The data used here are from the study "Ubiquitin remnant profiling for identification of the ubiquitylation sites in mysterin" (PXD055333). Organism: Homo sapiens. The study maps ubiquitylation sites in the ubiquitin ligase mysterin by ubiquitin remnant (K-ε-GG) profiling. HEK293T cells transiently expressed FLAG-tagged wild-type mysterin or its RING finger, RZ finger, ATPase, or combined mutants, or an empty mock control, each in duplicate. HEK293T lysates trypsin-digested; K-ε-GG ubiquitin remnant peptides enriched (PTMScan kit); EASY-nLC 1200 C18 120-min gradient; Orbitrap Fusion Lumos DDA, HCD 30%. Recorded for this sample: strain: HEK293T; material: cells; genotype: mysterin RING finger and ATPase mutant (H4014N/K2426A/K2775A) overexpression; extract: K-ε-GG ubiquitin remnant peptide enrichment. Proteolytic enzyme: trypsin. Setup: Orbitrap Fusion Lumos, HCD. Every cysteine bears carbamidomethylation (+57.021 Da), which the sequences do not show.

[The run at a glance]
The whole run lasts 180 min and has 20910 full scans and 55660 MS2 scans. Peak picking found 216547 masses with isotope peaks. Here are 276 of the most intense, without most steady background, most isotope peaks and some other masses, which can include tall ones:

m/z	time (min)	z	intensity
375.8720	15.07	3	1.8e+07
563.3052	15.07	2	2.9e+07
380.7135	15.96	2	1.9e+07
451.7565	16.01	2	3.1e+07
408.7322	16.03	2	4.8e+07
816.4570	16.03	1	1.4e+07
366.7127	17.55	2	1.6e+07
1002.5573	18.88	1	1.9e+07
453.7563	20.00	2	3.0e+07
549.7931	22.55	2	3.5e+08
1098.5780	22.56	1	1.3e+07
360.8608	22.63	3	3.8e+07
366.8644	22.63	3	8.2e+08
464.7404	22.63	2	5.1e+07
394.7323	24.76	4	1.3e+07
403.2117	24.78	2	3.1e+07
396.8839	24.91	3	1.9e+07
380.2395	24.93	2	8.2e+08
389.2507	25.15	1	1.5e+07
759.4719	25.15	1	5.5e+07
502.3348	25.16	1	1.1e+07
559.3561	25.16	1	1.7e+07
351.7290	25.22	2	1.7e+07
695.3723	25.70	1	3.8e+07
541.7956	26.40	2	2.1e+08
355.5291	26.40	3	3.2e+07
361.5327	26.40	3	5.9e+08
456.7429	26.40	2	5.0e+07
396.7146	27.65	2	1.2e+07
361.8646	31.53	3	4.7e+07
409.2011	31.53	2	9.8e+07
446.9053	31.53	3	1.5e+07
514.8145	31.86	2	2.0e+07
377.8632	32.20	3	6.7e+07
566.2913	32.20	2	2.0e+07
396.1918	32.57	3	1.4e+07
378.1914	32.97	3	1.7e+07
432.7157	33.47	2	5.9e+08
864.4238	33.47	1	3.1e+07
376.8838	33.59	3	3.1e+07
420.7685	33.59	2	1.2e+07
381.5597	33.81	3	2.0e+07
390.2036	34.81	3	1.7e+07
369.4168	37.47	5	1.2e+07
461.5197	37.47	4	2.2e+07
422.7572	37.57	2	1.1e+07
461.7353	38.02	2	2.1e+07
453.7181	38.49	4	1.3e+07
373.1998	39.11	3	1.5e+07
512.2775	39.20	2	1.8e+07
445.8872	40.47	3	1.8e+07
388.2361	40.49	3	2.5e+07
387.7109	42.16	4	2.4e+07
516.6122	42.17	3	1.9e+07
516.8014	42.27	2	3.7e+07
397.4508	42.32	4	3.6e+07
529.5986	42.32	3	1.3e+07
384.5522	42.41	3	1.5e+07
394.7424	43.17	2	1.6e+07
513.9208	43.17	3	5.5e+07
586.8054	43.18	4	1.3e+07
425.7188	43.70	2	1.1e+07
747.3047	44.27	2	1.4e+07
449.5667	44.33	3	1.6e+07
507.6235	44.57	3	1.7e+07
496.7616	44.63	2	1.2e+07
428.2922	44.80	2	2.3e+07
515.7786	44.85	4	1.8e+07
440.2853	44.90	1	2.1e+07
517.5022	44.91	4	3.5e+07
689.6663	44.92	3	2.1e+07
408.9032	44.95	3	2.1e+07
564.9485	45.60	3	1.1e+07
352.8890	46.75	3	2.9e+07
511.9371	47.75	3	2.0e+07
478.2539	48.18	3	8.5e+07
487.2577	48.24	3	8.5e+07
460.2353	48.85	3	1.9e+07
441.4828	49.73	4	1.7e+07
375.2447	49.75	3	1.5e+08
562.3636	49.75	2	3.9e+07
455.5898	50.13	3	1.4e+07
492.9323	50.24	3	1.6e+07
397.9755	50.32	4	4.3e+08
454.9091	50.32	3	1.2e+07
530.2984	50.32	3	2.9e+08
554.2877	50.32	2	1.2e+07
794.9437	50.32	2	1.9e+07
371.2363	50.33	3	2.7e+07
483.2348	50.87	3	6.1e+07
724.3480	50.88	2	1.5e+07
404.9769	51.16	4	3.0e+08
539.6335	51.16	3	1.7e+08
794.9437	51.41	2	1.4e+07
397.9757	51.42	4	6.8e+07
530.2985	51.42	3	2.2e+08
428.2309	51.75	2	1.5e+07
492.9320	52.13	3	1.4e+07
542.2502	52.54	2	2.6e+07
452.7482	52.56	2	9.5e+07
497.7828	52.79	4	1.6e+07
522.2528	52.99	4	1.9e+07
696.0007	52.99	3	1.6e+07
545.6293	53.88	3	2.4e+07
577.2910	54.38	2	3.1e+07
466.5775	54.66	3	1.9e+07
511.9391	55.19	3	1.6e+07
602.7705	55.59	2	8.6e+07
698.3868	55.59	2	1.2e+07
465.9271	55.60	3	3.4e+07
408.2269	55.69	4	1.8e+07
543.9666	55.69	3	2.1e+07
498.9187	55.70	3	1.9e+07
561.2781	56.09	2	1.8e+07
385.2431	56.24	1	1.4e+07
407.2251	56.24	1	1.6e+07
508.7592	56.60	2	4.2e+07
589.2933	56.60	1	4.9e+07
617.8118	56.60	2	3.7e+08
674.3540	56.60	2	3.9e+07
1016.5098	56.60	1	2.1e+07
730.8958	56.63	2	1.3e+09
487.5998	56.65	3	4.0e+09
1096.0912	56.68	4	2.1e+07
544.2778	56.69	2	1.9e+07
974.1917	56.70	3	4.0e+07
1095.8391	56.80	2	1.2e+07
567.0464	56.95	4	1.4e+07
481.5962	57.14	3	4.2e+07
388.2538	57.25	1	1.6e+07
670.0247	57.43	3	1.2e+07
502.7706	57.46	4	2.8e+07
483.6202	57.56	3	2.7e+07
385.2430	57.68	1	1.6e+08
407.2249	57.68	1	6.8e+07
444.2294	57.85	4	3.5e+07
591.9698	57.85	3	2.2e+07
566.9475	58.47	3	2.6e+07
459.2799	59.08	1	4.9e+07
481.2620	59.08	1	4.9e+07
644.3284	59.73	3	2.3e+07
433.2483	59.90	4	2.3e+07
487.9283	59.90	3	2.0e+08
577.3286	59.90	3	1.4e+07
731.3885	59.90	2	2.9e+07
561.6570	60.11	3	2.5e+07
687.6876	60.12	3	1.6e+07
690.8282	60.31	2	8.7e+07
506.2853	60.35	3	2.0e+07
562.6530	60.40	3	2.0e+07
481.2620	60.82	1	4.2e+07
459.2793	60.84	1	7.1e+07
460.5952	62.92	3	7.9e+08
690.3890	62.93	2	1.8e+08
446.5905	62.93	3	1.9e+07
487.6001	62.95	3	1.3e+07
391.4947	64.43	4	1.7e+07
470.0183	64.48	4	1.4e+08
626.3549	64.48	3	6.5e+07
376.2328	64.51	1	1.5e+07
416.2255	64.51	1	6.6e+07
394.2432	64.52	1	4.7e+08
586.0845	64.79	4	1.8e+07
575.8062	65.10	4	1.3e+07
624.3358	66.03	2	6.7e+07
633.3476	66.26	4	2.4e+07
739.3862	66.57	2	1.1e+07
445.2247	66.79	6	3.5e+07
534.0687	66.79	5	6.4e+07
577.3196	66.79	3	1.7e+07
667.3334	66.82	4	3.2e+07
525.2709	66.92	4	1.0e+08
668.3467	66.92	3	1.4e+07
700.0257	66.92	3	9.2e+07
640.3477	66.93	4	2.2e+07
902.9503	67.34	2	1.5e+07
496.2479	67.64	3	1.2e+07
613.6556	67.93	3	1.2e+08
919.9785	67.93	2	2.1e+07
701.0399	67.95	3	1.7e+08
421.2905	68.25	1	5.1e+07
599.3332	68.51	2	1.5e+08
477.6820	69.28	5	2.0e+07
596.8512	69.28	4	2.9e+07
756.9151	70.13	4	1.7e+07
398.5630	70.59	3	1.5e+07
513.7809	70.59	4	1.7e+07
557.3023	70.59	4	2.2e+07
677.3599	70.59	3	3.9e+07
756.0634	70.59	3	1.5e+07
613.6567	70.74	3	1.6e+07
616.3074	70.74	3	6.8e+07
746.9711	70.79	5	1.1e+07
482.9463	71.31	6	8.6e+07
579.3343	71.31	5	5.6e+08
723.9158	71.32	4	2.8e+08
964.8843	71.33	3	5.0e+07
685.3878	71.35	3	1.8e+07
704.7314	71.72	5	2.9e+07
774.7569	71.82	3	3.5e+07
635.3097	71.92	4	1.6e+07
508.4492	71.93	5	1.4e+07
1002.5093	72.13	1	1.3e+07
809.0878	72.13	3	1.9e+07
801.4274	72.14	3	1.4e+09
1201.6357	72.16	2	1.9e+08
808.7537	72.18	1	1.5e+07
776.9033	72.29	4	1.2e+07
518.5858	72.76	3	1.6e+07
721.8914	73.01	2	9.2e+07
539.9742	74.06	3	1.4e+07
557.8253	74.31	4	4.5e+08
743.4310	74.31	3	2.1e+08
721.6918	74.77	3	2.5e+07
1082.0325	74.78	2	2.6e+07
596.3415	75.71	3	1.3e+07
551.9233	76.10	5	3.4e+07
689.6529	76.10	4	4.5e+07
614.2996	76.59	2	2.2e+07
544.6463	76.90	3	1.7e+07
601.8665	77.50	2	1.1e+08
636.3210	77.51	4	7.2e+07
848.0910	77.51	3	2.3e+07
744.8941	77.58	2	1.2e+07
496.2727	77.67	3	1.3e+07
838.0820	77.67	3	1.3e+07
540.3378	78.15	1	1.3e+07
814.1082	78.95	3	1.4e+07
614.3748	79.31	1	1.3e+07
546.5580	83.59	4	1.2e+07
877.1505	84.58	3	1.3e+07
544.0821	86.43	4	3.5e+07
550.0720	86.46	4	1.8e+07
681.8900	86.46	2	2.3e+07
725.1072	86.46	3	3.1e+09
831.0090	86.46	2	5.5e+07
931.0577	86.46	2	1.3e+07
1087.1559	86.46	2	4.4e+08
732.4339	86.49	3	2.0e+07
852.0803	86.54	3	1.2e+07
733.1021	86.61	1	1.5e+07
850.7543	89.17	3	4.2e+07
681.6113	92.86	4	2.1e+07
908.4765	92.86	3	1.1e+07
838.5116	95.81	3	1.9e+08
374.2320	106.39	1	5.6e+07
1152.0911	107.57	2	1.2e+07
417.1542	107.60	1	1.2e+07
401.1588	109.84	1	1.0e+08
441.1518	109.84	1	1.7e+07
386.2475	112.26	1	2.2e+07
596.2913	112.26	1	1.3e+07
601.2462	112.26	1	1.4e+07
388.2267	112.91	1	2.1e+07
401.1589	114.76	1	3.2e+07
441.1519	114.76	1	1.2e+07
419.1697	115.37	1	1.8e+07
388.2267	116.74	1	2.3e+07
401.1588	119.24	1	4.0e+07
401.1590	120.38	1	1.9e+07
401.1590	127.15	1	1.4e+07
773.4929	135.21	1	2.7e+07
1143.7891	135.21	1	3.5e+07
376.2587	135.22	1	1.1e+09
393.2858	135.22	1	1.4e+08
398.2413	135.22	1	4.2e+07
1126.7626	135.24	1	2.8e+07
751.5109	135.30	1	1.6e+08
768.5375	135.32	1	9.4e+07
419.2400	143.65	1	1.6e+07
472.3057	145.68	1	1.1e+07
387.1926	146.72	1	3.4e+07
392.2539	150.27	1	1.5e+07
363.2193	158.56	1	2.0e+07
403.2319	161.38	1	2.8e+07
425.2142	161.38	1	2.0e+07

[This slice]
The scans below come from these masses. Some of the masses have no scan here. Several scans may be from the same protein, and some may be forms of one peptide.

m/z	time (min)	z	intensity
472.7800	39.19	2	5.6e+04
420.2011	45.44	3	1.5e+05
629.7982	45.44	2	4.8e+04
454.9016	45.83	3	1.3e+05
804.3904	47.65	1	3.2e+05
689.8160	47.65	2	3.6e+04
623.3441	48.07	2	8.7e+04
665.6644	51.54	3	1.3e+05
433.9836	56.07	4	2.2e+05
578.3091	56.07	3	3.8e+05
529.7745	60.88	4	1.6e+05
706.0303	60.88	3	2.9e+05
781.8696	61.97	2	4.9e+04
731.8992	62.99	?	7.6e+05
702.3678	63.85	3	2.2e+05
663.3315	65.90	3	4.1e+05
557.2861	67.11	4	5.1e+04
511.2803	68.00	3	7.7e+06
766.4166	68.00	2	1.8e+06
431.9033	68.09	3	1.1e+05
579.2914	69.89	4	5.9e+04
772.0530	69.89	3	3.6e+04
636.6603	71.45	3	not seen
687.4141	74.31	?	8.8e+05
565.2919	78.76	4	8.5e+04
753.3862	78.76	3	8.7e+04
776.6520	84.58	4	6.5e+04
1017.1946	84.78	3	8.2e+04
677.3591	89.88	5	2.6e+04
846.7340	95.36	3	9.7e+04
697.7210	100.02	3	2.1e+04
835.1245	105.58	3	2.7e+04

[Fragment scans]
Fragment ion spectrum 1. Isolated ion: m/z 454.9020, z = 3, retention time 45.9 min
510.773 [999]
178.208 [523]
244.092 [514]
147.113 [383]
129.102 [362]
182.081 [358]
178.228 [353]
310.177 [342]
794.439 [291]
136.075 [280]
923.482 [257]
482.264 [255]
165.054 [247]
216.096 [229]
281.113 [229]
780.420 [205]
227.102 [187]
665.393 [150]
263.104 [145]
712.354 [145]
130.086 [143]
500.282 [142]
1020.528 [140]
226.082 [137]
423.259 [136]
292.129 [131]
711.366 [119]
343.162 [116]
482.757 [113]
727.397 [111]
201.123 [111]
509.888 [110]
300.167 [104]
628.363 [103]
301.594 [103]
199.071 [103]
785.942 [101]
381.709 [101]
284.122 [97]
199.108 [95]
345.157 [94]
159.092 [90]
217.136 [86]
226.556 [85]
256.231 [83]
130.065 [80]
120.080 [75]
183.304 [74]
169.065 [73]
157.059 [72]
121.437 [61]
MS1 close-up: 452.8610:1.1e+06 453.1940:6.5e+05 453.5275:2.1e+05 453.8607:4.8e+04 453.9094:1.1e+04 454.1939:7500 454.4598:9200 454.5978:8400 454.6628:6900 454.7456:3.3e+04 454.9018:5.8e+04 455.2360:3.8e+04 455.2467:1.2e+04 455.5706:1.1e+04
Call: NEVPEEK[GG]LYK
Assignment confidence: 99%
Protein: Plasma membrane calcium-transporting ATPase 4 (ATP2B4, P23634)
Ions assigned: 129.102 y(1)-H2O | 130.086 y(1)-NH3 | 136.075 imm Y | 147.113 y(1) | 199.108 internal-PE-CO | 216.096 a(2) | 226.082 b(2)-H2O | 227.102 internal-PE | 244.092 b(2) | 310.177 y(2) | 343.162 b(3) | 423.259 y(3) | 510.773 y(7) 2+ | 665.393 y(4) | 711.366 internal-PEEK[GG]L | 794.439 y(5) | 923.482 y(6) | 1020.528 y(7)

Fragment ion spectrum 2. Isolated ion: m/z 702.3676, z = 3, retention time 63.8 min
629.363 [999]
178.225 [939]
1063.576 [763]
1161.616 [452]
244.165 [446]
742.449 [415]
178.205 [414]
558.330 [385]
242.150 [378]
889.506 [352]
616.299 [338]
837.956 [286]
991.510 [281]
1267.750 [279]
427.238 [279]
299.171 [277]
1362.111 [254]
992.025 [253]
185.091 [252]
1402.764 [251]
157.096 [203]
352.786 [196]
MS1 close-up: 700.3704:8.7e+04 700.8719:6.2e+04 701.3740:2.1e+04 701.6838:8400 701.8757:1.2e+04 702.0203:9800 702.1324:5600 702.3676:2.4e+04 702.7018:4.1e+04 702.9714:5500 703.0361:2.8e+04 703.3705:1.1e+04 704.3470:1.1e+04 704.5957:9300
Call: SPTTTQSPK[GG]SSFLASLNPK
Assignment confidence: 99%
Protein: E3 ubiquitin-protein ligase TRIP12 (TRIP12, Q14669)
Ions assigned: 157.096 a(2) | 185.091 b(2) | 244.165 y(2) | 558.330 y(5) | 616.299 b(6) | 629.363 y(6) | 742.449 y(7) | 889.506 y(8) | 1063.576 y(10) | 1402.764 y(12)

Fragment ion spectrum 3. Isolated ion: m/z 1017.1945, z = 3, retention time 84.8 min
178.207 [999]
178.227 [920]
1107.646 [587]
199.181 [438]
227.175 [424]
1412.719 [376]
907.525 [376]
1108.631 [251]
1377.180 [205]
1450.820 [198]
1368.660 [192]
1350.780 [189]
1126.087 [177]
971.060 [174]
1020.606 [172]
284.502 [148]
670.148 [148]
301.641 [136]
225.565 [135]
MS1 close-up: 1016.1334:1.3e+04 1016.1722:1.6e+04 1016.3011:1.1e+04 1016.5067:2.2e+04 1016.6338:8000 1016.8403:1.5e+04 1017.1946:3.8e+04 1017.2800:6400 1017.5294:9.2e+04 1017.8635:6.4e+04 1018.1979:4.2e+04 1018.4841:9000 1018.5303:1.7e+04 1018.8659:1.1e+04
Call: LLAGEEDALNQTSEQTK[GG]SLSSNFILVK
Assignment confidence: 60%
Other contenders: none of these, 40%
Protein: Regulatory solute carrier protein family 1 member 1 (RSC1A1, Q92681), if the peptide is right
Ions assigned: 199.181 a(2) | 227.175 b(2) | 907.525 y(8) | 1020.606 y(9) | 1107.646 y(10) | 1126.087 y(19) 2+ | 1450.820 y(12)

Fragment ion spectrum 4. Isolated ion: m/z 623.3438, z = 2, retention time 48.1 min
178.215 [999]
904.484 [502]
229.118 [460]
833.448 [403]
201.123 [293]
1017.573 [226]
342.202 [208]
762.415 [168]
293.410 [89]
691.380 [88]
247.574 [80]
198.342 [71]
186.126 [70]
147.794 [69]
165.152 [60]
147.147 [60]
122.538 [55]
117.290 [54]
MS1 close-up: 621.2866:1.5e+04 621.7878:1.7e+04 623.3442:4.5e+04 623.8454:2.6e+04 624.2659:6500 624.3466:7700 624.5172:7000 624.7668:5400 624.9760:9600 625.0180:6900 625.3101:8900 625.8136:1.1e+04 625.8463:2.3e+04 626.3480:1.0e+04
Call: DLLAAAK[GG]TGSGK
Assignment confidence: 75%
Other contenders: DLLAAAKTGSGK[GG], 10%
Positional isomers that this scan does not fully resolve.
Protein: ATP-dependent RNA helicase DDX18 (DDX18, Q9NVP1)
Ions assigned, assuming the first: 186.126 y(2)-H2O | 201.123 a(2) | 229.118 b(2) | 342.202 b(3) | 691.380 y(6) | 762.415 y(7) | 833.448 y(8) | 904.484 y(9) | 1017.573 y(10)

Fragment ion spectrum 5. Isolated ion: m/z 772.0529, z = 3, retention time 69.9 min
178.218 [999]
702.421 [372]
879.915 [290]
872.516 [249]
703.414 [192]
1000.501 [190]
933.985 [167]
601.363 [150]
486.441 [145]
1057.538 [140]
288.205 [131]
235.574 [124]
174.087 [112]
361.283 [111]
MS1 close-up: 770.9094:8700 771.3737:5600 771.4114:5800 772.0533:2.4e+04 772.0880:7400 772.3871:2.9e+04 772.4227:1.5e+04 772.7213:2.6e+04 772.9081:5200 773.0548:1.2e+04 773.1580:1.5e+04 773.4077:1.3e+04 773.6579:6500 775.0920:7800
Call: NSLK[GG]EANHDGDFGITLAELR
Assignment confidence: 90%
Protein: Plasma membrane calcium-transporting ATPase 1 (ATP2B1, P20020)
Ions assigned: 174.087 a(2) | 288.205 y(2) | 601.363 y(5) | 702.421 y(6) | 872.516 y(8) | 1000.501 y(17) 2+

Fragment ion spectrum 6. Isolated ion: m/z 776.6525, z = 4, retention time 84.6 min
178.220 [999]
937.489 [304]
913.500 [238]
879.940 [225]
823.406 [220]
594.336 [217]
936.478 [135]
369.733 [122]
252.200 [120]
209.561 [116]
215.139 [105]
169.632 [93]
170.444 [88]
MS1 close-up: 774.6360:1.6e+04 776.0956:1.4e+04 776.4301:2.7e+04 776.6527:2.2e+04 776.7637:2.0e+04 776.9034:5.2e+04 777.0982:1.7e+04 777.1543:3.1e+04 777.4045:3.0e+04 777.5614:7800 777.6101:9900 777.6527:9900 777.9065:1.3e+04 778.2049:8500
Call: GVLTTEK[GG]QNFLLFDMTTHPLTNNNIK
Assignment confidence: 60%
Other contenders: none of these, 40%
Protein: Golgi phosphoprotein 3 (GOLPH3, Q9H4A6), if the peptide is right
Ions assigned: 823.406 y(14) 2+ | 879.940 y(15) 2+ | 913.500 y(8) | 936.478 y(16) 2+

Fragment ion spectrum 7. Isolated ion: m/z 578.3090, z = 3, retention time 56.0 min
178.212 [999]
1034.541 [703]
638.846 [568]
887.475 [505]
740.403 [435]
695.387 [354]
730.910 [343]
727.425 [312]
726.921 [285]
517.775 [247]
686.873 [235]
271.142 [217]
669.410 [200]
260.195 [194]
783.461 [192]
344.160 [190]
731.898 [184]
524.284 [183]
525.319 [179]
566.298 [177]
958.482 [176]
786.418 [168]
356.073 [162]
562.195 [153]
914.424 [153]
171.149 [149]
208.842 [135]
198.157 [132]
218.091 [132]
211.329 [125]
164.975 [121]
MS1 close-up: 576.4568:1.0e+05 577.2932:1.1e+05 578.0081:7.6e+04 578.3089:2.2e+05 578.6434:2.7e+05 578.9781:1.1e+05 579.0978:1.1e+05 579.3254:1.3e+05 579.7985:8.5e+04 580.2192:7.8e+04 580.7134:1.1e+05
Call: GSQALK[GG]FFNTHQLK
Assignment confidence: 99%
Protein: E3 ubiquitin-protein ligase TRIP12 (TRIP12, Q14669)
Ions assigned: 260.195 y(2) | 344.160 b(4) | 517.775 y(8) 2+ | 525.319 y(4) | 638.846 y(9) 2+ | 686.873 y(10)-NH3 2+ | 695.387 y(10) 2+ | 730.910 y(11) 2+ | 740.403 y(6) | 786.418 y(12)-NH3 2+ | 887.475 y(7) | 1034.541 y(8)

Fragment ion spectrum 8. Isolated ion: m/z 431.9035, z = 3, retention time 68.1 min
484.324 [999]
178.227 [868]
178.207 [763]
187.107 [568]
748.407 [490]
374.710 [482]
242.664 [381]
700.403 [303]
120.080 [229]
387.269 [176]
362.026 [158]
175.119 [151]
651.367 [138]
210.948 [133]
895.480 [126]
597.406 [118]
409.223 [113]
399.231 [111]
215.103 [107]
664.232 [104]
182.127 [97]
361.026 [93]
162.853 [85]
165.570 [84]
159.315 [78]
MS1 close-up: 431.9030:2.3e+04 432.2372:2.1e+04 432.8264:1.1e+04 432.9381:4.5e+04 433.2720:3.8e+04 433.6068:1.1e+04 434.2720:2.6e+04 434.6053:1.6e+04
Call: DVIAFPK[GG]SFR
Assignment confidence: 99%
Protein: Aspartate--tRNA ligase, mitochondrial (DARS2, Q6PI48)
Ions assigned: 120.080 imm F | 175.119 y(1) | 187.107 a(2) | 215.103 b(2) | 374.710 y(5) 2+ | 399.231 b(4) | 409.223 y(3) | 651.367 y(4) | 748.407 y(5) | 895.480 y(6)

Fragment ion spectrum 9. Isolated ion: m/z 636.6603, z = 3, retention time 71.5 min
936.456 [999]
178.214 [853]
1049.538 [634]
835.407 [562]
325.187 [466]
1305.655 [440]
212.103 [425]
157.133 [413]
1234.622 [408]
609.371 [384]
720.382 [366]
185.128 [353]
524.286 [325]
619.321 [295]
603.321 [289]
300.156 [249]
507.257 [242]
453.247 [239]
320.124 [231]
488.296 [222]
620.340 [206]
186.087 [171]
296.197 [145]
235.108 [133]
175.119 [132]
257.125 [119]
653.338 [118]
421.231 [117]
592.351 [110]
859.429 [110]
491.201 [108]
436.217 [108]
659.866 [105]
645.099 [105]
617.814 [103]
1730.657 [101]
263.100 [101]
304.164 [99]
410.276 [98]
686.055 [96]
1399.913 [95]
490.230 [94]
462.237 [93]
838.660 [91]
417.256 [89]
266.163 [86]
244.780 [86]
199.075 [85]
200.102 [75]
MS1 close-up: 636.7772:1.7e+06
Call: LADFGVAGQLTDTMAK[GG]R
Assignment confidence: 99%
Protein: Serine/threonine-protein kinase 3 (STK3, Q13188) (or a close relative)
Ions assigned: 157.133 a(2) | 175.119 y(1) | 185.128 b(2) | 186.087 internal-GQ | 235.108 internal-DF-CO | 257.125 internal-AGQ | 263.100 internal-DF | 300.156 b(3) | 304.164 internal-FGV | 320.124 internal-DFG | 417.256 y(2) | 488.296 y(3) | 617.814 y(10) 2+ | 653.338 y(11) 2+ | 720.382 y(5) | 835.407 y(6) | 859.429 b(9) | 936.456 y(7) | 1049.538 y(8) | 1234.622 y(10) | 1305.655 y(11)

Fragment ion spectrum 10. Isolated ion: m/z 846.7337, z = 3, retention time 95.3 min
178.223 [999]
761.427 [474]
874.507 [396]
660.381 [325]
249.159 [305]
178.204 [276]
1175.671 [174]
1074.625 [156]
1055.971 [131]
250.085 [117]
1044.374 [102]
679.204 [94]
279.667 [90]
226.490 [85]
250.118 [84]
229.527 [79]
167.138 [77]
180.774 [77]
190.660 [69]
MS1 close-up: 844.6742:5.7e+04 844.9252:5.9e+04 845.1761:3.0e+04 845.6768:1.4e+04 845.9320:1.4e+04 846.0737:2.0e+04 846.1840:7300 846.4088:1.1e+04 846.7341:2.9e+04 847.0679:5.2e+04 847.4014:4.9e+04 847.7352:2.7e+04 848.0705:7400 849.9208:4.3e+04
Call: YLDGMDSDFTSMTSLLTGSVK[GG]R
Assignment confidence: 60%
Other contenders: none of these, 40%
Protein: BET1-like protein (BET1L, Q9NYM9), if the peptide is right
Ions assigned: 249.159 a(2) | 660.381 y(5) | 761.427 y(6) | 874.507 y(7) | 1074.625 y(9) | 1175.671 y(10)

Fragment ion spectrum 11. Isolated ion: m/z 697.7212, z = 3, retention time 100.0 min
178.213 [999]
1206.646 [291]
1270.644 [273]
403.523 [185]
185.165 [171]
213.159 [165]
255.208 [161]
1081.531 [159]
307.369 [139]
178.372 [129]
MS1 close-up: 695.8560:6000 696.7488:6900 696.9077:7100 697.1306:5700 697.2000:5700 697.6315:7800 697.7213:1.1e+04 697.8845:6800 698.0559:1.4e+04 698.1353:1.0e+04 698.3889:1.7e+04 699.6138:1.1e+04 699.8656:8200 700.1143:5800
Call: LVDLPLGLPFYK[GG]WM[Oxidation]LR
Assignment confidence: 60%
Other contenders: none of these, 40%
Protein: E3 ubiquitin-protein ligase TRIP12 (TRIP12, Q14669), if the peptide is right
Ions assigned: 185.165 a(2) | 213.159 b(2) | 1206.646 y(8)-CH4SO | 1270.644 y(8)

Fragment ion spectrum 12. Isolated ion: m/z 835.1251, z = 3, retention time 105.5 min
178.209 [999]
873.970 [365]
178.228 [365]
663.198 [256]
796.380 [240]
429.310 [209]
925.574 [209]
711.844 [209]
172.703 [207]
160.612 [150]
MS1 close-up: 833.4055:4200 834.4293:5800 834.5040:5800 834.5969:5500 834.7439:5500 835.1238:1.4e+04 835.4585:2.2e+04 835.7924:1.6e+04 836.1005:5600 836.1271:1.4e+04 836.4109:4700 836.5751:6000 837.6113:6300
Call: SSSPTIALPMLLQALALSK[GG]EYR
Assignment confidence: 60%
Other contenders: none of these, 40%
Protein: Anaphase-promoting complex subunit 5 (ANAPC5, Q9UJX4), if the peptide is right
Ions assigned: 796.380 y(5) | 873.970 y(14) 2+

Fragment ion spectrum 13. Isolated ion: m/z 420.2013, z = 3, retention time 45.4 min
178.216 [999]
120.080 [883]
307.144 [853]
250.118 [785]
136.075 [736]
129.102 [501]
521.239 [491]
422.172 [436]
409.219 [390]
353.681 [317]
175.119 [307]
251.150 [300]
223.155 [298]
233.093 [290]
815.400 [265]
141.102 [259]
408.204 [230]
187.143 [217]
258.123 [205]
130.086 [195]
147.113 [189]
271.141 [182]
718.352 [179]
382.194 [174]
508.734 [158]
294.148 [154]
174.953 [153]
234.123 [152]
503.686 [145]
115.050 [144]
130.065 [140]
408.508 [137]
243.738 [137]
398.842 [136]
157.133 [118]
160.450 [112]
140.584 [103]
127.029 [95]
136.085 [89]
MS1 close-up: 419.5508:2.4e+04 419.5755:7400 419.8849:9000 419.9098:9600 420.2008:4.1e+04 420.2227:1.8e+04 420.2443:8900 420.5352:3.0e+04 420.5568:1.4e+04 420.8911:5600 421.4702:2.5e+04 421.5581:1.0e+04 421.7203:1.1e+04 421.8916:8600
Call: NYFAK[GG]VDCK
Assignment confidence: 99%
Protein: Anaphase-promoting complex subunit 5 (ANAPC5, Q9UJX4)
Ions assigned: 120.080 imm F | 129.102 y(1)-H2O | 130.086 y(1)-NH3 | 136.075 imm Y | 147.113 y(1) | 250.118 a(2) | 307.144 y(2) | 382.194 y(5) 2+ | 422.172 y(3) | 521.239 y(4)

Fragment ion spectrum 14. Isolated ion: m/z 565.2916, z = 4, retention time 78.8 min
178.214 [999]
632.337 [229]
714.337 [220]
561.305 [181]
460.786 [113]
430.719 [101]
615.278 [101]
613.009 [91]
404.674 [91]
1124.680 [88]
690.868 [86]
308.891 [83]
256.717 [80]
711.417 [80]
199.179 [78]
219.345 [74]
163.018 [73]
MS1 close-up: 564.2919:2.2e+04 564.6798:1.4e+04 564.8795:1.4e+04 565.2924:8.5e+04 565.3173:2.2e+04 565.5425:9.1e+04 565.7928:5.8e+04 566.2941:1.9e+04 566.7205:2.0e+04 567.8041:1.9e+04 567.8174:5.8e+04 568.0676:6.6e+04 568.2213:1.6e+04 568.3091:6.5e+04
Call: DRDDIVK[GG]TVIEPMASEGLR
Assignment confidence: 90%
Protein: Plasma membrane calcium-transporting ATPase 1 (ATP2B1, P20020)
Ions assigned: 430.719 y(8) 2+ | 561.305 y(5) | 615.278 b(5) | 632.337 y(6) | 690.868 b(11)-H2O 2+ | 714.337 b(6)

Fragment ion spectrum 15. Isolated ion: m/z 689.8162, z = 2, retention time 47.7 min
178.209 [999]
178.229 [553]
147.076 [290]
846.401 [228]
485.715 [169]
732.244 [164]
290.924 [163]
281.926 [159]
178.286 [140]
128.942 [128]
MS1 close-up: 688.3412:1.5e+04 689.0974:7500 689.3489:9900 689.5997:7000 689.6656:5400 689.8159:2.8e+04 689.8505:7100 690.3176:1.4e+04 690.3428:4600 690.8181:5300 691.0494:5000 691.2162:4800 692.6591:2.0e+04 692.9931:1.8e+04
Call: K[GG]QNDVFGEAEQ
Assignment confidence: 50%
Other contenders: none of these, 50%
Protein: Rab GDP dissociation inhibitor alpha (GDI1, P31150), if the peptide is right
Ions assigned: 147.076 y(1) | 846.401 b(6)

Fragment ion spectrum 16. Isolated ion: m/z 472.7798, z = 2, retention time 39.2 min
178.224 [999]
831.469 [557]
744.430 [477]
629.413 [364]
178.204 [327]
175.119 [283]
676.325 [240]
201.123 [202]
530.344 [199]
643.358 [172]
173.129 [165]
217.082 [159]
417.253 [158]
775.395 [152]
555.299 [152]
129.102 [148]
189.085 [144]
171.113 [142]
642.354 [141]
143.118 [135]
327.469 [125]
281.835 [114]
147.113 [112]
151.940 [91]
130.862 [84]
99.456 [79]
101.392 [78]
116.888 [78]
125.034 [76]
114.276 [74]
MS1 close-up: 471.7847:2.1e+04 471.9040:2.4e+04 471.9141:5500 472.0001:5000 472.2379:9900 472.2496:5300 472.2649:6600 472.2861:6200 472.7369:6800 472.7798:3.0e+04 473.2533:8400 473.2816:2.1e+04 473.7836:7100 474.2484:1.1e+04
Call: LSDVLK[GG]R
Assignment confidence: 98%
Protein: E3 ubiquitin-protein ligase TRIP12 (TRIP12, Q14669)
Ions assigned: 173.129 a(2) | 175.119 y(1) | 201.123 b(2) | 417.253 y(2) | 530.344 y(3) | 629.413 y(4) | 744.430 y(5) | 831.469 y(6)

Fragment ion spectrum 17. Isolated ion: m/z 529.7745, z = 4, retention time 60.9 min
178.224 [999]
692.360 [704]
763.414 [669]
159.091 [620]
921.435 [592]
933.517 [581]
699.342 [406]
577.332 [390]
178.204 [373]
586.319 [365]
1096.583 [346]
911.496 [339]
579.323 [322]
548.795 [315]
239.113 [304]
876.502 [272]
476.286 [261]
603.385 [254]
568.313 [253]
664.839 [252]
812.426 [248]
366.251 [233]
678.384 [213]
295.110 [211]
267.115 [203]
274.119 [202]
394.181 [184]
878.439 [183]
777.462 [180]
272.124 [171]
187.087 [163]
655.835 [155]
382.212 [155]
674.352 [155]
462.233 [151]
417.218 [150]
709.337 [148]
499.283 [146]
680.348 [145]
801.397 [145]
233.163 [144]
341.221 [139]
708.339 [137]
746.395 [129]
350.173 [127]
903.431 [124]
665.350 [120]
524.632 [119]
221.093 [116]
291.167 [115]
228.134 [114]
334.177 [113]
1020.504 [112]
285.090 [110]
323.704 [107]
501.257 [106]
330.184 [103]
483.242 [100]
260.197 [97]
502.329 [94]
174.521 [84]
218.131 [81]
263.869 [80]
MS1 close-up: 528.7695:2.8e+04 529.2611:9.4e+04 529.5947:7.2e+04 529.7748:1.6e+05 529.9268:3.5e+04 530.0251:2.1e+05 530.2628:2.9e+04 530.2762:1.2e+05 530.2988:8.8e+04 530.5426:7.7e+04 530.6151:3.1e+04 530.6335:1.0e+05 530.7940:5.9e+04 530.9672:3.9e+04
Call: KIQESYGDVYGICTK[GG]LK
Assignment confidence: 99%
Protein: Plasma membrane calcium-transporting ATPase 1 (ATP2B1, P20020)
Ions assigned: 260.197 y(2) | 272.124 internal-GDV | 334.177 internal-YGI | 382.212 y(5) 2+ | 499.283 b(4) | 502.329 y(3) | 548.795 y(8) 2+ | 568.313 b(5)-H2O | 586.319 b(5) | 603.385 y(4) | 655.835 y(10) 2+ | 746.395 y(5)-NH3 | 763.414 y(5) | 876.502 y(6) | 903.431 b(8)-H2O | 921.435 b(8) | 933.517 y(7) | 1020.504 b(9) | 1096.583 y(8)

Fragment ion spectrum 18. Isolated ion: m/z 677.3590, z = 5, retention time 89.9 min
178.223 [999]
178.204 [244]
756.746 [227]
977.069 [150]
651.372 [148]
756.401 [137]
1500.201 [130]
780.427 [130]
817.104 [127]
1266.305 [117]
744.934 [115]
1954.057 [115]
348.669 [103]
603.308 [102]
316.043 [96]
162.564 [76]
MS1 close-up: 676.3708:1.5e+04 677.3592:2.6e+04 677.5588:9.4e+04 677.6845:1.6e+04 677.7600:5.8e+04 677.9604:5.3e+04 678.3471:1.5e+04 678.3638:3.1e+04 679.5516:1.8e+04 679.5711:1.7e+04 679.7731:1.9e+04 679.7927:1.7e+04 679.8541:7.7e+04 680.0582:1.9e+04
Call: no peptide assigned

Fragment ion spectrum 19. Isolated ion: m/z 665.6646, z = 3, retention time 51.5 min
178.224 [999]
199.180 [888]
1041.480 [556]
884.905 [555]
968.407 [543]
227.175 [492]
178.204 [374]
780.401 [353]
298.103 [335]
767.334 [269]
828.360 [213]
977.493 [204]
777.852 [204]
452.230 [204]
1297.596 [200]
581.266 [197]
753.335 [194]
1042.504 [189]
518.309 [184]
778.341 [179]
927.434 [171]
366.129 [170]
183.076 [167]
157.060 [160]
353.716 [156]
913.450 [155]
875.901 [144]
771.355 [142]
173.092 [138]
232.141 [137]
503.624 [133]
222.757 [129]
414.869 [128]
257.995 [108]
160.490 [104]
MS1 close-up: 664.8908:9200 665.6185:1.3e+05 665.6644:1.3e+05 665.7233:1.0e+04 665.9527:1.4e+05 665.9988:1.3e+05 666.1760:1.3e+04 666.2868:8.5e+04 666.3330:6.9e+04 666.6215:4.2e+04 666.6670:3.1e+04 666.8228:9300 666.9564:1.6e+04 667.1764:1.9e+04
Call: LILTGAESK[GG]SNGEEGYGR
Assignment confidence: 99%
Protein: Anaphase-promoting complex subunit 5 (ANAPC5, Q9UJX4)
Ions assigned: 199.180 a(2) | 227.175 b(2) | 232.141 y(2) | 452.230 y(4) | 581.266 y(5) | 767.334 y(7) | 777.852 y(14) 2+ | 828.360 y(15) 2+ | 875.901 y(16)-H2O 2+ | 884.905 y(16) 2+ | 968.407 y(9) | 1297.596 y(11)

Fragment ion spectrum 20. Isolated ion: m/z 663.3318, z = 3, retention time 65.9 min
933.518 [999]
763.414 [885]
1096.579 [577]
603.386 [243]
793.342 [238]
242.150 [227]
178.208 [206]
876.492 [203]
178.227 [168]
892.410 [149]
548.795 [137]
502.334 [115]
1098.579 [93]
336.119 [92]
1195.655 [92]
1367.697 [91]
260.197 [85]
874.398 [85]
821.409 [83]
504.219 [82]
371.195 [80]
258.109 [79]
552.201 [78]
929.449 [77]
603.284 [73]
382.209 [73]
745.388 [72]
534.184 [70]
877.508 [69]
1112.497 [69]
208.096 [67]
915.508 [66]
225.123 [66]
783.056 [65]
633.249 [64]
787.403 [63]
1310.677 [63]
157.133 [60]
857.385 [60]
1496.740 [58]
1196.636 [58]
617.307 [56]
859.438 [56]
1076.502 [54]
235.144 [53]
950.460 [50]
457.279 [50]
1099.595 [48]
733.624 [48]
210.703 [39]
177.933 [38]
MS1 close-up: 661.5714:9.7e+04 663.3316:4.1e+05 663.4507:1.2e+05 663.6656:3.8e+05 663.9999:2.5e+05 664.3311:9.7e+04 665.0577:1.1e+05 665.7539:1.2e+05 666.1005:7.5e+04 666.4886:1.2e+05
Compared with scan 17, the neutral mass is about 128.10 Da lighter. The peaks in common include that scan's y(3), y(4), y(5), y(5) 2+, y(6), y(7), y(8) and y(8) 2+. Shifted by that mass: that scan's b(4) to 371.195 (b(3) here), b(8) to 793.342 (b(7) here), b(9) to 892.410 (b(8) here).
Call: IQESYGDVYGICTK[GG]LK
Assignment confidence: 99%
Protein: Plasma membrane calcium-transporting ATPase 1 (ATP2B1, P20020)
Ions assigned: 225.123 b(2)-NH3 | 242.150 b(2) | 258.109 internal-QE | 260.197 y(2) | 336.119 internal-YGD | 371.195 b(3) | 382.209 y(5) 2+ | 457.279 internal-TK[GG]L | 502.334 y(3) | 548.795 y(8) 2+ | 603.284 b(5)-H2O | 603.386 y(4) | 617.307 internal-ICTK[GG] | 763.414 y(5) | 793.342 b(7) | 874.398 b(8)-H2O | 876.492 y(6) | 892.410 b(8) | 915.508 y(7)-H2O | 929.449 y(15)-NH3 2+ | 933.518 y(7) | 1096.579 y(8) | 1112.497 b(10) | 1195.655 y(9) | 1310.677 y(10) | 1367.697 y(11)

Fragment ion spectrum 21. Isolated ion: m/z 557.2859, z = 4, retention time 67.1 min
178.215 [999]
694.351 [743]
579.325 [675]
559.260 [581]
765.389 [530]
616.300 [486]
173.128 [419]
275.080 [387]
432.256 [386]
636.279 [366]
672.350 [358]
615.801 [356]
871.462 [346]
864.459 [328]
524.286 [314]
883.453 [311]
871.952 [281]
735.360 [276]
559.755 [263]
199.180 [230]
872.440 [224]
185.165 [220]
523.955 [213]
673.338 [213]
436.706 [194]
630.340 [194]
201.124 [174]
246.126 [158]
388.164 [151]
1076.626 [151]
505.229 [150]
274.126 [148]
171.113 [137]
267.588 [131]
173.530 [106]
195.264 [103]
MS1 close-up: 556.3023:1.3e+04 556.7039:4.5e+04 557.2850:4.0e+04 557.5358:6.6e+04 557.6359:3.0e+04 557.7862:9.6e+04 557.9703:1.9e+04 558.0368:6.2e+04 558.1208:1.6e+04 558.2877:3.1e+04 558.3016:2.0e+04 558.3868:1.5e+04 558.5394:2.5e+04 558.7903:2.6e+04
Call: SLDK[GG]DPLLLSGTHVMEGSGR
Assignment confidence: 90%
Protein: Plasma membrane calcium-transporting ATPase 1 (ATP2B1, P20020)
Ions assigned: 173.128 a(2) | 201.124 b(2) | 436.706 y(8) 2+ | 559.260 y(11) 2+ | 615.801 y(12) 2+ | 616.300 y(12) 2+ 13C | 636.279 y(6) | 672.350 y(13) 2+ | 883.453 b(7)

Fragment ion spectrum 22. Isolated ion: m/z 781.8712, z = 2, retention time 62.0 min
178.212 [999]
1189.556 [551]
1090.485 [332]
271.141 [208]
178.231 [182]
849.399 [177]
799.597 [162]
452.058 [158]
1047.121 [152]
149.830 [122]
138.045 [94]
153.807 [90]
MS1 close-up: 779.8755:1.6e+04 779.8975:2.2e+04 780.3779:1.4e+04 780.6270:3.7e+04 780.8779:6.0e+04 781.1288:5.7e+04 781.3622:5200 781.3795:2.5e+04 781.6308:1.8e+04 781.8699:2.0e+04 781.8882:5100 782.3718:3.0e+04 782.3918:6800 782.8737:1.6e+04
Call: MK[GG]VELCSFSGYK
Assignment confidence: 60%
Other contenders: none of these, 40%
Protein: Large ribosomal subunit protein eL24 (RPL24, P83731), if the peptide is right
Ions assigned: 1090.485 y(9) | 1189.556 y(10)

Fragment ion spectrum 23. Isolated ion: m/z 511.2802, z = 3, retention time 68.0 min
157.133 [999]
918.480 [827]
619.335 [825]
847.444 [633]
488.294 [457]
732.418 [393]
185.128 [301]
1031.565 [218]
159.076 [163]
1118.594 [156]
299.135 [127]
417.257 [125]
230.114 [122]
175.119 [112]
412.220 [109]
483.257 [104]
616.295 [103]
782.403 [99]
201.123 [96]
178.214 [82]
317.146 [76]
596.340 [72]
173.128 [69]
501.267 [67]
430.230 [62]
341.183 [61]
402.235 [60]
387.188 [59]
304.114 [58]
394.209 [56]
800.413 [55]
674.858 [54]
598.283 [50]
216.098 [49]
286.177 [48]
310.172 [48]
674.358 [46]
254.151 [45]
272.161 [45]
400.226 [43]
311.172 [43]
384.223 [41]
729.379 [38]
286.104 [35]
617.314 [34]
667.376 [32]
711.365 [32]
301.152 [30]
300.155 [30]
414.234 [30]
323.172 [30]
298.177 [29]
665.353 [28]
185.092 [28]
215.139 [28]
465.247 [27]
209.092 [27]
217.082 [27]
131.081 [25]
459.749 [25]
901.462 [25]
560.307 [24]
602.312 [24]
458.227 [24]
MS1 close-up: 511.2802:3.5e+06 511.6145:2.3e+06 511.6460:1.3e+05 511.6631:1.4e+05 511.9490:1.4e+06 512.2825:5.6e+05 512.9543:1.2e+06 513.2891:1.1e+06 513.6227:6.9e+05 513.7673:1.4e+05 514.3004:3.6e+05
Call: AITGASLADIMAK[GG]R
Assignment confidence: 99%
Protein: Large ribosomal subunit protein eL24 (RPL24, P83731)
Ions assigned: 131.081 internal-TG-CO | 157.133 a(2) | 159.076 internal-TG | 173.128 internal-SL-CO | 175.119 y(1) | 185.128 b(2) | 201.123 internal-SL | 215.139 internal-IT | 216.098 internal-GAS | 230.114 internal-TGA | 254.151 internal-ITG-H2O | 272.161 internal-ITG | 286.177 b(3) | 300.155 internal-LAD | 310.172 y(4) 2+ | 317.146 internal-TGAS | 387.188 internal-SLAD | 400.226 y(2)-NH3 | 414.234 b(5) | 417.257 y(2) | 459.749 y(7) 2+ | 483.257 b(6)-H2O | 488.294 y(3) | 501.267 b(6) | 596.340 b(7)-H2O | 602.312 y(4)-NH3 | 619.335 y(4) | 665.353 y(12)-H2O 2+ | 667.376 b(8)-H2O | 674.358 y(12) 2+ | 674.858 y(12) 2+ 13C | 732.418 y(5) | 782.403 b(9)-H2O | 800.413 b(9) | 847.444 y(6) | 901.462 y(7)-NH3 | 918.480 y(7) | 1031.565 y(8) | 1118.594 y(9)

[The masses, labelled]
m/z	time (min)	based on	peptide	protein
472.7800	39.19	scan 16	LSDVLK[GG]R	TRIP12
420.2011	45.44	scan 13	NYFAK[GG]VDCK	ANAPC5
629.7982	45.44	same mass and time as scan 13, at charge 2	NYFAK[GG]VDCK	ANAPC5
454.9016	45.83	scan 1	NEVPEEK[GG]LYK	ATP2B4
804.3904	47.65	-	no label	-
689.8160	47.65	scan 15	K[GG]QNDVFGEAEQ (uncertain)	GDI1, if the peptide is right
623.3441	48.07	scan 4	DLLAAAK[GG]TGSGK (site uncertain)	DDX18
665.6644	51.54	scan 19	LILTGAESK[GG]SNGEEGYGR	ANAPC5
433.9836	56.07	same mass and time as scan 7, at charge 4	GSQALK[GG]FFNTHQLK	TRIP12
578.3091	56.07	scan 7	GSQALK[GG]FFNTHQLK	TRIP12
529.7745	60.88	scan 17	KIQESYGDVYGICTK[GG]LK	ATP2B1
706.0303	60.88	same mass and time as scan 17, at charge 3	KIQESYGDVYGICTK[GG]LK	ATP2B1
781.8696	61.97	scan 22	MK[GG]VELCSFSGYK (uncertain)	RPL24, if the peptide is right
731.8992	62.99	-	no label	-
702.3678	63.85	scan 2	SPTTTQSPK[GG]SSFLASLNPK	TRIP12
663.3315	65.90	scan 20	IQESYGDVYGICTK[GG]LK	ATP2B1
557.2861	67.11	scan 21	SLDK[GG]DPLLLSGTHVMEGSGR	ATP2B1
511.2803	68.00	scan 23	AITGASLADIMAK[GG]R	RPL24
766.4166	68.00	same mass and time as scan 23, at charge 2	AITGASLADIMAK[GG]R	RPL24
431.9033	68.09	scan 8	DVIAFPK[GG]SFR	DARS2
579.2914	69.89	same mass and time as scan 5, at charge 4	NSLK[GG]EANHDGDFGITLAELR	ATP2B1
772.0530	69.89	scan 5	NSLK[GG]EANHDGDFGITLAELR	ATP2B1
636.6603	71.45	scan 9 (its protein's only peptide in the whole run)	LADFGVAGQLTDTMAK[GG]R	STK3 (or a close relative) (rests on one peptide)
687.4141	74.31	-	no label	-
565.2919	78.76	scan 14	DRDDIVK[GG]TVIEPMASEGLR	ATP2B1
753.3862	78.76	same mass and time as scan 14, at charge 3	DRDDIVK[GG]TVIEPMASEGLR	ATP2B1
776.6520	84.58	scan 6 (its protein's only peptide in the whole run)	GVLTTEK[GG]QNFLLFDMTTHPLTNNNIK (uncertain)	GOLPH3, if the peptide is right (rests on one peptide)
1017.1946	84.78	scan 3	LLAGEEDALNQTSEQTK[GG]SLSSNFILVK (uncertain)	RSC1A1, if the peptide is right
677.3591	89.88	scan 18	no label	-
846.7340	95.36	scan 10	YLDGMDSDFTSMTSLLTGSVK[GG]R (uncertain)	BET1L, if the peptide is right
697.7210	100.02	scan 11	LVDLPLGLPFYK[GG]WM[Oxidation]LR (uncertain)	TRIP12, if the peptide is right
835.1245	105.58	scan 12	SSSPTIALPMLLQALALSK[GG]EYR (uncertain)	ANAPC5, if the peptide is right

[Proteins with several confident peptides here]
- Scans 2, 7 and 16: 3 peptides of E3 ubiquitin-protein ligase TRIP12 (TRIP12, Q14669). These scans cover residues 996-1002, 1030-1048 and 1254-1267 of its 1992 residues. Scan 11 may belong here too.
- Scans 5, 14, 17, 20 and 21: 5 peptides of Plasma membrane calcium-transporting ATPase 1 (ATP2B1, P20020). These scans cover residues 16-35, 48-64, 253-272 and 628-646 of its 1220 residues.
- Scans 13 and 19: 2 peptides of Anaphase-promoting complex subunit 5 (ANAPC5, Q9UJX4). These scans cover residues 281-298 and 699-707 of its 755 residues. Scan 12 may belong here too.